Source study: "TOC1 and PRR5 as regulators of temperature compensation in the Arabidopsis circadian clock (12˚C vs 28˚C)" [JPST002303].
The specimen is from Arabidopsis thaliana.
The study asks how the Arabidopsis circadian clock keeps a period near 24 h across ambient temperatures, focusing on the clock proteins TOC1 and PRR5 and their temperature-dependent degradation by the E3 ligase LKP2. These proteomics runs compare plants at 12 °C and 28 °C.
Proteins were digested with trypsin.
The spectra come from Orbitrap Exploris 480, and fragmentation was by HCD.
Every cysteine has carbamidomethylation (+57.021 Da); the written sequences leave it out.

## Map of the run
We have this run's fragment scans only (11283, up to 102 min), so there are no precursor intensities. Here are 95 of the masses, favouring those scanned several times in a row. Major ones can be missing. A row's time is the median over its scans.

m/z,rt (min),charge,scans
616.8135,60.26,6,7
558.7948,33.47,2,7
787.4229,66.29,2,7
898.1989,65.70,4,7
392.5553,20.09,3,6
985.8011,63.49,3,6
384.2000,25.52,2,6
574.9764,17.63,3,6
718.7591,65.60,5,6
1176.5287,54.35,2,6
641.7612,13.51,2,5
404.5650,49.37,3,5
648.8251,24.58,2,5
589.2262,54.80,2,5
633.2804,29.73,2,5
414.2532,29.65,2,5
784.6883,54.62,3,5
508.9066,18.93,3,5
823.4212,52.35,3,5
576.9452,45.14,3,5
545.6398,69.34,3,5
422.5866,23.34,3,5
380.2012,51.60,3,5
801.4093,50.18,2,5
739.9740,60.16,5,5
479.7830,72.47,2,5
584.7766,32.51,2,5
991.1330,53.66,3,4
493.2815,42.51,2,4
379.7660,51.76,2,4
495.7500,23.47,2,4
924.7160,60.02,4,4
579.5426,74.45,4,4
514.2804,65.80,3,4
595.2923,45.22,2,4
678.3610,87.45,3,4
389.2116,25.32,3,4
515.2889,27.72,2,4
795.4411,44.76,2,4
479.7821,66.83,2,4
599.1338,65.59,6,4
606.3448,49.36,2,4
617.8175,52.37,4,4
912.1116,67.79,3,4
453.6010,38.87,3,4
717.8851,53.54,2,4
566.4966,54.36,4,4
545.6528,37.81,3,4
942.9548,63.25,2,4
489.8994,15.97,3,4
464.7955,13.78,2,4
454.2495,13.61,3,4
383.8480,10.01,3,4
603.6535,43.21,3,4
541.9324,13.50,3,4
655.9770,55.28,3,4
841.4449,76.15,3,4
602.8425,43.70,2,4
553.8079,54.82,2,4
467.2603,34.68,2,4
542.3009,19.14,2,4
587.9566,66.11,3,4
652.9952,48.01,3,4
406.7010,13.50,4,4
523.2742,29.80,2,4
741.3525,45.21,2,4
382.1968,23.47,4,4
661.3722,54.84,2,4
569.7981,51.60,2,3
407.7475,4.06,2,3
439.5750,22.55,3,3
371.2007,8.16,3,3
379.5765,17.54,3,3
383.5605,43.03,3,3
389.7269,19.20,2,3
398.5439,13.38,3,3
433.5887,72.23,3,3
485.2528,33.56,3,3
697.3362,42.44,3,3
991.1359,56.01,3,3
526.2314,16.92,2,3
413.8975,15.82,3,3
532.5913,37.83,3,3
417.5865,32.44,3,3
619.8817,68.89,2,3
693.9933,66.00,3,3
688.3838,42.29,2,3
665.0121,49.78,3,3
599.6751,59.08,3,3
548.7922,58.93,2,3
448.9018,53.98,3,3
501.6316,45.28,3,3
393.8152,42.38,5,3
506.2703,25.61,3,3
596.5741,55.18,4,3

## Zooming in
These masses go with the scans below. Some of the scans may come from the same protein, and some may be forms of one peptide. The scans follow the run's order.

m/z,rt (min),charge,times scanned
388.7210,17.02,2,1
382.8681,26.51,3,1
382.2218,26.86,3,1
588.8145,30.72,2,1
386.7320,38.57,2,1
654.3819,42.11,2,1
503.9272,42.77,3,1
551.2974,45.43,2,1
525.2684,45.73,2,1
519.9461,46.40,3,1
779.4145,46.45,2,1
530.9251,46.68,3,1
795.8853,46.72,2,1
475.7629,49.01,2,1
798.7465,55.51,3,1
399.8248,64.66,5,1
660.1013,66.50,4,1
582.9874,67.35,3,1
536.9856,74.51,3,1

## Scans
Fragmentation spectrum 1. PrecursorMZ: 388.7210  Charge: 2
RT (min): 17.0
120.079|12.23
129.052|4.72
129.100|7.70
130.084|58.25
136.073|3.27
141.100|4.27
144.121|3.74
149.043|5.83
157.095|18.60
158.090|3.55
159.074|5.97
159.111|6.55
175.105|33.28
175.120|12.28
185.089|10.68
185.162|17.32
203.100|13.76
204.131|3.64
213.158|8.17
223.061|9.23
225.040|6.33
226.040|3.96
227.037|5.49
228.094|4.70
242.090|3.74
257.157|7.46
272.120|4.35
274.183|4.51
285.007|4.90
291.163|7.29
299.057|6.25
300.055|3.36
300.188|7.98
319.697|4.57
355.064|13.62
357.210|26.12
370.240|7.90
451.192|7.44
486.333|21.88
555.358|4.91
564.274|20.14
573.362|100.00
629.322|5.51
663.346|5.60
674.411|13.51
Peak annotations:
- y2, 204.131
- y3, 291.163
- y4, 451.192
- y5, 564.274
- y6, 663.346
- b2, 213.158
- y1-18, 129.100
- y1-17, 130.084
- a2, 185.162
Call: LVLCSGK 0.99
Protein: 2-oxoglutarate dehydrogenase, mitochondrial (At3g55410, F4IWV2)

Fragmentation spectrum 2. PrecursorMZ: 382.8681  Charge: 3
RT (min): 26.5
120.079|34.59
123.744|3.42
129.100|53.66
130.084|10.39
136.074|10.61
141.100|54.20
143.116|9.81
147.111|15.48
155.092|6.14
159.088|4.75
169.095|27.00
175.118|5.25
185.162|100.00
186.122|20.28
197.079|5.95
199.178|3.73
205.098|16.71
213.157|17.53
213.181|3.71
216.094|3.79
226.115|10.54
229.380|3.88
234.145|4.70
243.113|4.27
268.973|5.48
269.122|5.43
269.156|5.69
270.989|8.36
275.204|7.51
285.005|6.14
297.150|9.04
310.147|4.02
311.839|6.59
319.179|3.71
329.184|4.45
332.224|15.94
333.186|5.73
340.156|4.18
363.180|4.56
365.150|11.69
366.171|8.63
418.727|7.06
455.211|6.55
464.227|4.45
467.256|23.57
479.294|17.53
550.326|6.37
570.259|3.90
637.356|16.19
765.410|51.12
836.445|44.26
Peak annotations: no ion series assigned
Call: unknown

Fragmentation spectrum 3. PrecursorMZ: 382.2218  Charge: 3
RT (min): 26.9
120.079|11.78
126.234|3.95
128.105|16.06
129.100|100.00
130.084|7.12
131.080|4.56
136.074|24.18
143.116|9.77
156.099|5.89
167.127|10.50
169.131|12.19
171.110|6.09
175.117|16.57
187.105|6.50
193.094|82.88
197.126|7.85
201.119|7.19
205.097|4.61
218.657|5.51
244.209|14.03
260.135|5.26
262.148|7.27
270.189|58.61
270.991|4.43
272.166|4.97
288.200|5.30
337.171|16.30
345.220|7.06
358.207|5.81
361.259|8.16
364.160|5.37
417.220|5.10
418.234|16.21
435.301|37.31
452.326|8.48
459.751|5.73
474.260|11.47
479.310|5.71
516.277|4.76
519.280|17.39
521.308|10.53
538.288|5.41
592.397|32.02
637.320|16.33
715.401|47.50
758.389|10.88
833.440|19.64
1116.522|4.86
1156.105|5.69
Peak annotations:
- y1, 175.117
- y2, 262.148
- y4, 418.234
- y5, 519.280
- y7, 715.401
- y7^2+, 358.207
- y10^2+, 516.277
- b2, 171.110
- a2, 143.116
Call: LGMKPVTGVSR 0.99
Protein: Nascent polypeptide-associated complex subunit alpha-like protein 2 (At3g49470, Q94JX9)

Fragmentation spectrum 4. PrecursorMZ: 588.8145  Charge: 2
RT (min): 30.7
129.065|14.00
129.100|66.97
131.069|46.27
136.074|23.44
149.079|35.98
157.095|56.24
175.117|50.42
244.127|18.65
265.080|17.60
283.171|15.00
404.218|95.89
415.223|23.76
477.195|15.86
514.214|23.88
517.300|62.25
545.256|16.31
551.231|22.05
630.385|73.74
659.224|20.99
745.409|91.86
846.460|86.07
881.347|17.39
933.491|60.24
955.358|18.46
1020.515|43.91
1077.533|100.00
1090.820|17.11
Peak annotations:
- y1, 175.117
- y3, 404.218
- y4, 517.300
- y5, 630.385
- y6, 745.409
- y7, 846.460
- y8, 933.491
- y9, 1020.515
- y10, 1077.533
- b2, 157.095
- b3, 244.127
- y7-17^2+, 415.223
- a2, 129.100
Call: VGSSTDLITQR 0.99
Protein: DEAD-box ATP-dependent RNA helicase 11 (RH11, Q8LA13)

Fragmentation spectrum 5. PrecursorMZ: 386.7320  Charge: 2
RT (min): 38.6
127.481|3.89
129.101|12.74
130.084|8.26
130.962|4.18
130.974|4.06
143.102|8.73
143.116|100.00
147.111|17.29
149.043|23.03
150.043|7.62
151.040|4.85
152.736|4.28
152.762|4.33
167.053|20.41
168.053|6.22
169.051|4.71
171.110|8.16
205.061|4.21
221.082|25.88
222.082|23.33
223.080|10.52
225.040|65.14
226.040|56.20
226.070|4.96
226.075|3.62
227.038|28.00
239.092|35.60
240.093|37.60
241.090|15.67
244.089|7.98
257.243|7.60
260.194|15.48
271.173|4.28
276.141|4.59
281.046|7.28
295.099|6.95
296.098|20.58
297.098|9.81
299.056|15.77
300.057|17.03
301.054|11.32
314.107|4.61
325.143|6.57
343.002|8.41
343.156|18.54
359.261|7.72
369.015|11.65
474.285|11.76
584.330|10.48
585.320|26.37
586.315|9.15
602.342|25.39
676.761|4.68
Peak annotations:
- y1, 147.111
- y2, 260.194
- y3, 359.261
- y4, 474.285
- y5, 602.342
- b2, 171.110
- y1-18, 129.101
- y1-17, 130.084
- y5-18, 584.330
- y5-17, 585.320
- a2, 143.116
- a3, 271.173
- QDV internal, 343.156
Call: GLQDVLK 0.99
Protein: T-complex protein 1 subunit zeta 1 (CCT6A, Q9M888) (or a close relative)

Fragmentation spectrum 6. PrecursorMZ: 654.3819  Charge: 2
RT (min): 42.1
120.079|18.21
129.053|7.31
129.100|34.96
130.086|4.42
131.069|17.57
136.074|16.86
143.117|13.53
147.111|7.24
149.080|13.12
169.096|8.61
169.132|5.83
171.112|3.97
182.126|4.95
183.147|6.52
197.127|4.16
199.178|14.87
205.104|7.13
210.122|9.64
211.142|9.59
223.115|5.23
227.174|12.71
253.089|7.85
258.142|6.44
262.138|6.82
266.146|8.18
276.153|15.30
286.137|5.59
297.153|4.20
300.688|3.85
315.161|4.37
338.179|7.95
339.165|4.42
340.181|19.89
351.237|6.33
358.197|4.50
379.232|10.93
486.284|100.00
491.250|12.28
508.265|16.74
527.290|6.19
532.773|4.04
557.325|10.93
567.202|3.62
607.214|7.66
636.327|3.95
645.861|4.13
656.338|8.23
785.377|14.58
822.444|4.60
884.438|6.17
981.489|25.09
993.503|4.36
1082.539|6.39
Peak annotations:
- y1, 147.111
- y2, 276.153
- b2, 258.142
- y1-17, 130.086
- parent-17^2+, 645.861
- imm(Y), 136.074
Call: KEKIYVAVTEK 0.40 or something unlisted 0.60
Protein: U-box domain-containing protein 36 (PUB36, Q8GZ84), if the peptide is right

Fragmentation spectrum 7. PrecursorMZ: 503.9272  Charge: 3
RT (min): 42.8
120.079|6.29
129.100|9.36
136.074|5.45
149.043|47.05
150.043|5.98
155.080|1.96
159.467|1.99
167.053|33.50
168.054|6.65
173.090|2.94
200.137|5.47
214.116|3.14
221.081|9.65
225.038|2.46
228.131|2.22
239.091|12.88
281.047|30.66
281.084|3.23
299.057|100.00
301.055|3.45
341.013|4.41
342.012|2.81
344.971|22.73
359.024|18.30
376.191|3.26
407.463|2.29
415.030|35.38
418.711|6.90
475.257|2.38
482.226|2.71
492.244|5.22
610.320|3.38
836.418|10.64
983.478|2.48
Peak annotations:
- y4, 482.226
- y5, 610.320
- y7, 836.418
- y7^2+, 418.711
- y8, 983.478
- y8^2+, 492.244
- a2, 173.090
- imm(F), 120.079
- imm(Y), 136.074
Call: EAVNIFPEKGSYR 0.90
Protein: ATPase 2, plasma membrane-type (AHA2, P19456)

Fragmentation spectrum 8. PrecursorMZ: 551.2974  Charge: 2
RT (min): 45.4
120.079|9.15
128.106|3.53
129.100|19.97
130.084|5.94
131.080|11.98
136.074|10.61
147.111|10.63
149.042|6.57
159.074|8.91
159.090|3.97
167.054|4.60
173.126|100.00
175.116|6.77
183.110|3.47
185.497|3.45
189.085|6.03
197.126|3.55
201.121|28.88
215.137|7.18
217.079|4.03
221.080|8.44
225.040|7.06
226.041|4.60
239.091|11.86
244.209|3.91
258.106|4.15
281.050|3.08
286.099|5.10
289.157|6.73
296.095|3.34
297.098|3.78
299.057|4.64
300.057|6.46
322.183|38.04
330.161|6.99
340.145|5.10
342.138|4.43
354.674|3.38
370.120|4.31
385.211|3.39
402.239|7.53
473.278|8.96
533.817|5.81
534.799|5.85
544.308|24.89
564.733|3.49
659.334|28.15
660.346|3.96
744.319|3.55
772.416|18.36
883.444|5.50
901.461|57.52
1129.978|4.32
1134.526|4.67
Peak annotations:
- y1, 175.116
- y3, 289.157
- y4, 402.239
- y5, 473.278
- y6, 544.308
- y7, 659.334
- y8, 772.416
- y9, 901.461
- b2, 201.121
- b3, 330.161
- y4-17, 385.211
- y9-18, 883.444
- b2-18, 183.110
- a2, 173.126
- DAA internal, 258.106
Call: TVELDAALGGR 0.99
Protein: Villin-3 (VLN3, O81645) (or a close relative)

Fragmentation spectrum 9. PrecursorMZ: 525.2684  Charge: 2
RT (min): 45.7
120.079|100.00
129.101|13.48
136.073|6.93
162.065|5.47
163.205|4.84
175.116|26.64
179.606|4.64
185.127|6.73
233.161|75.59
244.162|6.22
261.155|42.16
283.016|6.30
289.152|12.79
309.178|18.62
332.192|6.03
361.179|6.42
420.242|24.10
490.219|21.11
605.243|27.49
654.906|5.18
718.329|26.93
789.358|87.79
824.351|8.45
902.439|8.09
Peak annotations:
- y1, 175.116
- y3, 361.179
- y4, 490.219
- y5, 605.243
- y6, 718.329
- y7, 789.358
- y8, 902.439
- b2, 261.155
- b3, 332.192
- a2, 233.161
- LA internal, 185.127
- imm(F), 120.079
Call: FLALDEADR 0.99
Protein: DEAD-box ATP-dependent RNA helicase 11 (RH11, Q8LA13) (or a close relative)

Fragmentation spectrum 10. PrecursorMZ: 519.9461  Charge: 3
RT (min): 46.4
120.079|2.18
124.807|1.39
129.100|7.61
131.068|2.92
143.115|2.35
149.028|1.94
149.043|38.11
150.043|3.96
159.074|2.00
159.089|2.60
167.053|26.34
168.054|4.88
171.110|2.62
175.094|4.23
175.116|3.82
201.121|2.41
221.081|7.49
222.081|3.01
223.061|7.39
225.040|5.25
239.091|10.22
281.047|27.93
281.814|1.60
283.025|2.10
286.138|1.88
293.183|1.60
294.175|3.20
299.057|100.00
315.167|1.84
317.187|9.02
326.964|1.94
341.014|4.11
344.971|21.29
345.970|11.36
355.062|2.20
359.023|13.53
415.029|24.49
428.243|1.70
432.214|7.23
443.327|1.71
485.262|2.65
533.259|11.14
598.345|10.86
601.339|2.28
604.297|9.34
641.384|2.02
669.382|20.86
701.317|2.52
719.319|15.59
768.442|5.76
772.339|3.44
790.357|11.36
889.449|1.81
Peak annotations:
- y1, 175.116
- y3, 317.187
- y4, 432.214
- y5, 533.259
- y6, 604.297
- y7, 719.319
- y8, 790.357
- b4, 428.243
- b5, 485.262
- b6, 598.345
- b7, 669.382
- b8, 768.442
- y7-18, 701.317
- y8-18, 772.339
- a7, 641.384
Call: KADIGIAVADATDAAR 0.99
Protein: ATPase 2, plasma membrane-type (AHA2, P19456) (or a close relative)

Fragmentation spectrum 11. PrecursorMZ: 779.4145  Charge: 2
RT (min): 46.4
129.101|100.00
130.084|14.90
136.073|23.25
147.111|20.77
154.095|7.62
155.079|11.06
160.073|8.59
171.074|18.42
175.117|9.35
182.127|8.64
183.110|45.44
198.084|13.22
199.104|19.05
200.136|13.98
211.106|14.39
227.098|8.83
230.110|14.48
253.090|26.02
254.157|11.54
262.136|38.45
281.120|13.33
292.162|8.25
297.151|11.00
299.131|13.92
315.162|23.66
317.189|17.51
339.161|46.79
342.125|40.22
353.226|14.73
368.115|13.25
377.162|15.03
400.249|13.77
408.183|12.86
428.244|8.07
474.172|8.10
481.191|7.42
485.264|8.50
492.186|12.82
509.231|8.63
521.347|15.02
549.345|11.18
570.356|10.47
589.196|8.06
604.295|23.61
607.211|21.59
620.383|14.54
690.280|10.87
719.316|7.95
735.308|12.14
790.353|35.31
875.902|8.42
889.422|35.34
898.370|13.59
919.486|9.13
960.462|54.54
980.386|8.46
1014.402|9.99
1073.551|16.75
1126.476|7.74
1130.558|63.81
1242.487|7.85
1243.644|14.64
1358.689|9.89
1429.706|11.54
The same neutral mass as scan 10, at another charge and at about the same time. The peaks in common include that scan's b4, b5, y1, y3, y6, y7 and y8.
Peak annotations:
- y1, 175.117
- y3, 317.189
- y6, 604.295
- y7, 719.316
- y8, 790.353
- y9, 889.422
- y10, 960.462
- y11, 1073.551
- y12, 1130.558
- y13, 1243.644
- y14, 1358.689
- y15, 1429.706
- b2, 200.136
- b3, 315.162
- b4, 428.244
- b5, 485.264
- b2-18, 182.127
- b2-17, 183.110
- b3-18, 297.151
- a4, 400.249
Call: KADIGIAVADATDAAR 0.99
Protein: ATPase 2, plasma membrane-type (AHA2, P19456) (or a close relative)

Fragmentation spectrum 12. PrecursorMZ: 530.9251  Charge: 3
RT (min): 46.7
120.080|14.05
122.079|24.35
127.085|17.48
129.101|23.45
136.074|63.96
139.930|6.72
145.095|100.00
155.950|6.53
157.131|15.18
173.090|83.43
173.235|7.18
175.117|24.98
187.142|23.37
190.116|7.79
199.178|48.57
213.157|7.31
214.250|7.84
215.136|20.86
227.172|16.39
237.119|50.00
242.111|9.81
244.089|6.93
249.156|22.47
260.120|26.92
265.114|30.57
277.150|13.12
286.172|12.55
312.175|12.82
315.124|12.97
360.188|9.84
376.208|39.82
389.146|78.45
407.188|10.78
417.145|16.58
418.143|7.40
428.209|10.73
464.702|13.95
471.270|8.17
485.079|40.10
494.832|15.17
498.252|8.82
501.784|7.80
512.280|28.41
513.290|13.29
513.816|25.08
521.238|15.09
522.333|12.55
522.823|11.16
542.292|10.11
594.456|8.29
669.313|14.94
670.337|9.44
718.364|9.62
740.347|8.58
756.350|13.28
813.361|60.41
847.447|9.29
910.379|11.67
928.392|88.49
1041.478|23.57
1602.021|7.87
Peak annotations:
- y1, 175.117
- y2, 312.175
- y3, 498.252
- y5, 669.313
- y6, 756.350
- y7, 813.361
- y7^2+, 407.188
- y8, 928.392
- y8^2+, 464.702
- y9, 1041.478
- y9^2+, 521.238
- b2, 173.090
- b3, 286.172
- y8-18, 910.379
- a2, 145.095
- LT-28 internal, 187.142
- LT internal, 215.136
- TY-28 internal, 237.119
- YI-28 internal, 249.156
- TY internal, 265.114
- YI internal, 277.150
- imm(Y), 136.074
Call: TALTYIDGSGNWHR 0.99
Protein: ATPase 2, plasma membrane-type (AHA2, P19456)

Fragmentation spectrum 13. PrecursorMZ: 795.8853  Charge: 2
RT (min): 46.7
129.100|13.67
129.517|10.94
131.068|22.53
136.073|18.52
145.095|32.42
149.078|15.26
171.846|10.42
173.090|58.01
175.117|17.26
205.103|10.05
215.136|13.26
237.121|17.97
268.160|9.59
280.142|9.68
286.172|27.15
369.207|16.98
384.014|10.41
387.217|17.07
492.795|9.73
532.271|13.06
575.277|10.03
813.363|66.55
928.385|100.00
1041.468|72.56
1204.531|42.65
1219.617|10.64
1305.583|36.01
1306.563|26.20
The same neutral mass as scan 12, at another charge and at about the same time. Recurring here: scan 12's b2, b3, y1, y7, y8 and y9.
Peak annotations:
- y1, 175.117
- y7, 813.363
- y8, 928.385
- y9, 1041.468
- y10, 1204.531
- y11, 1305.583
- b2, 173.090
- b3, 286.172
- b4, 387.217
- b3-18, 268.160
- b4-18, 369.207
- b5-18, 532.271
- a2, 145.095
- LT internal, 215.136
- imm(Y), 136.073
Call: TALTYIDGSGNWHR 0.99
Protein: ATPase 2, plasma membrane-type (AHA2, P19456)

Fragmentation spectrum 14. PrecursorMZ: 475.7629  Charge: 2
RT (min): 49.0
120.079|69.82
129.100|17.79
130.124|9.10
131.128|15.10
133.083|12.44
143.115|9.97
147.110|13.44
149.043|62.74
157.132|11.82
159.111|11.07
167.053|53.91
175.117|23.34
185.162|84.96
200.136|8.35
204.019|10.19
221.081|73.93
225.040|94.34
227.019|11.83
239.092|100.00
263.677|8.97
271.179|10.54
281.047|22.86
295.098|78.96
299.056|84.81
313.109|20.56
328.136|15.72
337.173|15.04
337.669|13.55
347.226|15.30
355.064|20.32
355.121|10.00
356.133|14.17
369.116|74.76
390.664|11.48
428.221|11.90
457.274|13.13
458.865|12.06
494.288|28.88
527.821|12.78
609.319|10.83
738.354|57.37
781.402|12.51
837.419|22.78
Peak annotations:
- y1, 147.110
- y3, 347.226
- y4, 494.288
- y5, 609.319
- y6, 738.354
- y7, 837.419
- y1-18, 129.100
- a2, 185.162
- imm(F), 120.079
Call: LVEDFSLK 0.99
Protein: Uncharacterized protein (AXX17_At1g57500, A0A178W6H9)

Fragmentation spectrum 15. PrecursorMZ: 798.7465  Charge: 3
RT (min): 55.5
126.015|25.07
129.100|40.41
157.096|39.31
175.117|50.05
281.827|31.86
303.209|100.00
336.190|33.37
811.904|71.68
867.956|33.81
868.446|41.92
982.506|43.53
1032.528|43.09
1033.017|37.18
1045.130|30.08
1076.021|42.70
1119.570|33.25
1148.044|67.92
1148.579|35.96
Peak annotations:
- y1, 175.117
- y2, 303.209
- y14^2+, 867.956
- y17^2+, 1032.528
- y19^2+, 1119.570
- b2, 157.096
- a2, 129.100
Call: VGSSTDLITQRVEFVQESDKR 0.90
Protein: DEAD-box ATP-dependent RNA helicase 11 (RH11, Q8LA13)

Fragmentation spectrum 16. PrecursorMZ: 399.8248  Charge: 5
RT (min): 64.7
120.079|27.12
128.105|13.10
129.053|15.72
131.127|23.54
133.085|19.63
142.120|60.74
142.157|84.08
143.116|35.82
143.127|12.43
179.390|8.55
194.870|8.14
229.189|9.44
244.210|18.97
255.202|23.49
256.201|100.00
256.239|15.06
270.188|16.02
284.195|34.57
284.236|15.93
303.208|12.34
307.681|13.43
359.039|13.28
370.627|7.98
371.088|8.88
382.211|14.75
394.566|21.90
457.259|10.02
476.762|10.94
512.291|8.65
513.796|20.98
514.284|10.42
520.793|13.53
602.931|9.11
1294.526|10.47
Peak annotations:
- y2, 303.208
- y5^2+, 307.681
- y11^3+, 457.259
- b7^2+, 382.211
- b9^2+, 512.291
- imm(F), 120.079
Call: AGIREVHFLPFNPVDKR 0.90
Protein: ATPase 2, plasma membrane-type (AHA2, P19456) (or a close relative)

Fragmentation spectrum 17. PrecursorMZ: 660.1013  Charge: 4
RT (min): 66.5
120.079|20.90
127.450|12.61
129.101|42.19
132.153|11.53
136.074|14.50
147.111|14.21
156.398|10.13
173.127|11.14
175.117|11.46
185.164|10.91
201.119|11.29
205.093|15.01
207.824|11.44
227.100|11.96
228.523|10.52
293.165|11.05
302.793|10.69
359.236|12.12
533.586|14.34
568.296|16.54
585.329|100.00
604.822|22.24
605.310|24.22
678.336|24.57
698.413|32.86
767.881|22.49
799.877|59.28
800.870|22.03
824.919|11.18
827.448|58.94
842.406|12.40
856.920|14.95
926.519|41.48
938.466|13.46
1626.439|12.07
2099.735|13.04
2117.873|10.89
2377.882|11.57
Peak annotations:
- y1, 175.117
- y3, 359.236
- y5, 585.329
- y5^2+, 293.165
- y6, 698.413
- y7, 827.448
- y8, 926.519
- b11^2+, 604.822
- b12^2+, 678.336
- b14^2+, 799.877
- b14^3+, 533.586
- y5-17, 568.296
- PE internal, 227.100
Call: GIM(ox)KPRPVSPEM(ox)QDIVELPEIAR 0.90
Protein: a variant or close relative of hypothetical protein (At4g34290, A0A178UX40)

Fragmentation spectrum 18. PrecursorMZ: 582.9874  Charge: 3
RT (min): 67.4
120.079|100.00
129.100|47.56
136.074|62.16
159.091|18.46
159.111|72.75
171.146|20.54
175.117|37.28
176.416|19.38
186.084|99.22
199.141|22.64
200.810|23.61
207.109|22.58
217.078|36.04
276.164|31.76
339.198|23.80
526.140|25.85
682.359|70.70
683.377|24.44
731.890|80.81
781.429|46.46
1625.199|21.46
Peak annotations:
- y1, 175.117
- y2, 276.164
- y11^2+, 682.359
- y12^2+, 731.890
- y13^2+, 781.429
- b2, 186.084
- VV-28 internal, 171.146
- VV internal, 199.141
- imm(Y), 136.074
Call: ANVVINLIGREYETR 0.90
Protein: NADH dehydrogenase [ubiquinone] 1 alpha subcomplex subunit 9, mitochondrial (At2g20360, Q9SK66)

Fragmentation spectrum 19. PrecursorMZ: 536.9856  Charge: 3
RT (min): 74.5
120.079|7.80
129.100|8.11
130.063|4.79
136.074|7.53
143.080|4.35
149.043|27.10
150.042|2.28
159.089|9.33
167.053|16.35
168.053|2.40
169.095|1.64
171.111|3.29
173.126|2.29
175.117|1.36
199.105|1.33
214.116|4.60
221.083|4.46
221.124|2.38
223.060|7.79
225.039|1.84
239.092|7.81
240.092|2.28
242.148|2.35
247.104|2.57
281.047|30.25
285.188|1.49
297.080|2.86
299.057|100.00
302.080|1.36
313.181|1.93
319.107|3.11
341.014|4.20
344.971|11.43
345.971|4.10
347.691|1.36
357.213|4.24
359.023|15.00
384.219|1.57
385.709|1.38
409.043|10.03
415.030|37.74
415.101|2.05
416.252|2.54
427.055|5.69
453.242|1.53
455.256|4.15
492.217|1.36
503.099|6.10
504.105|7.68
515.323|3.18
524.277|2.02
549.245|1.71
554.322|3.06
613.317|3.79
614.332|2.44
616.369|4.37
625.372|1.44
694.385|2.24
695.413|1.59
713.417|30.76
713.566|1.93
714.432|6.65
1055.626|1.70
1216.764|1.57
Peak annotations:
- y1, 175.117
- y4, 416.252
- y5, 515.323
- y6, 616.369
- y7, 713.417
- y7^2+, 357.213
- b2, 143.080
- b3, 214.116
- b4, 313.181
- b5, 384.219
- b6, 455.256
- b7, 554.322
- y7-18, 695.413
- b9-18, 694.385
- a4, 285.188
Call: AAAVAAVASAIPTVAAVR 0.99
Protein: Early nodulin-93 (At5g25940, A0A178U994)

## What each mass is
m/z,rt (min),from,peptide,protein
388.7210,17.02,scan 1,LVLCSGK,"2-oxoglutarate dehydrogenase, mitochondrial (F4IWV2)"
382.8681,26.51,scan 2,no label,-
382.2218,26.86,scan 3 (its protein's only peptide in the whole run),LGMKPVTGVSR,At3g49470 (rests on one peptide)
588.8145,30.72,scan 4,VGSSTDLITQR,RH11
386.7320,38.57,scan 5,GLQDVLK,CCT6A (or a close relative)
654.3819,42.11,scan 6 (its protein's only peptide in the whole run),KEKIYVAVTEK (only a guess),"PUB36, if the peptide is right (rests on one peptide)"
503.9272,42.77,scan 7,EAVNIFPEKGSYR,AHA2
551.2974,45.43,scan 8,TVELDAALGGR,VLN3 (or a close relative)
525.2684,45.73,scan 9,FLALDEADR,RH11 (or a close relative)
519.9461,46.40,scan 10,KADIGIAVADATDAAR,AHA2 (or a close relative)
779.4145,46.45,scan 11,KADIGIAVADATDAAR,AHA2 (or a close relative)
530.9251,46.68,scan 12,TALTYIDGSGNWHR,AHA2
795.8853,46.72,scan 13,TALTYIDGSGNWHR,AHA2
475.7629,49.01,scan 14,LVEDFSLK,Uncharacterized protein (A0A178W6H9)
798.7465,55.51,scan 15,VGSSTDLITQRVEFVQESDKR,RH11
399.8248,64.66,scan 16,AGIREVHFLPFNPVDKR,AHA2 (or a close relative)
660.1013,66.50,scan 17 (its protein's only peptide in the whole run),GIM(ox)KPRPVSPEM(ox)QDIVELPEIAR,a variant or close relative of hypothetical protein (A0A178UX40) (rests on one peptide)
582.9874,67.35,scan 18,ANVVINLIGREYETR,At2g20360
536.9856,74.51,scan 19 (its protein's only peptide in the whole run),AAAVAAVASAIPTVAAVR,Early nodulin-93 (A0A178U994) (rests on one peptide)

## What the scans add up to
- Scans 4, 9 and 15: 3 peptides of DEAD-box ATP-dependent RNA helicase 11 (RH11, Q8LA13). These scans cover residues 306-314 and 371-391 of its 612 residues. 1 of the peptides could also come from a close relative.
- Scans 7, 10, 11, 12, 13 and 16: 4 peptides of ATPase 2, plasma membrane-type (AHA2, P19456). These scans cover residues 390-420, 598-613 and 889-901 of its 948 residues. 2 of the peptides could also come from a close relative.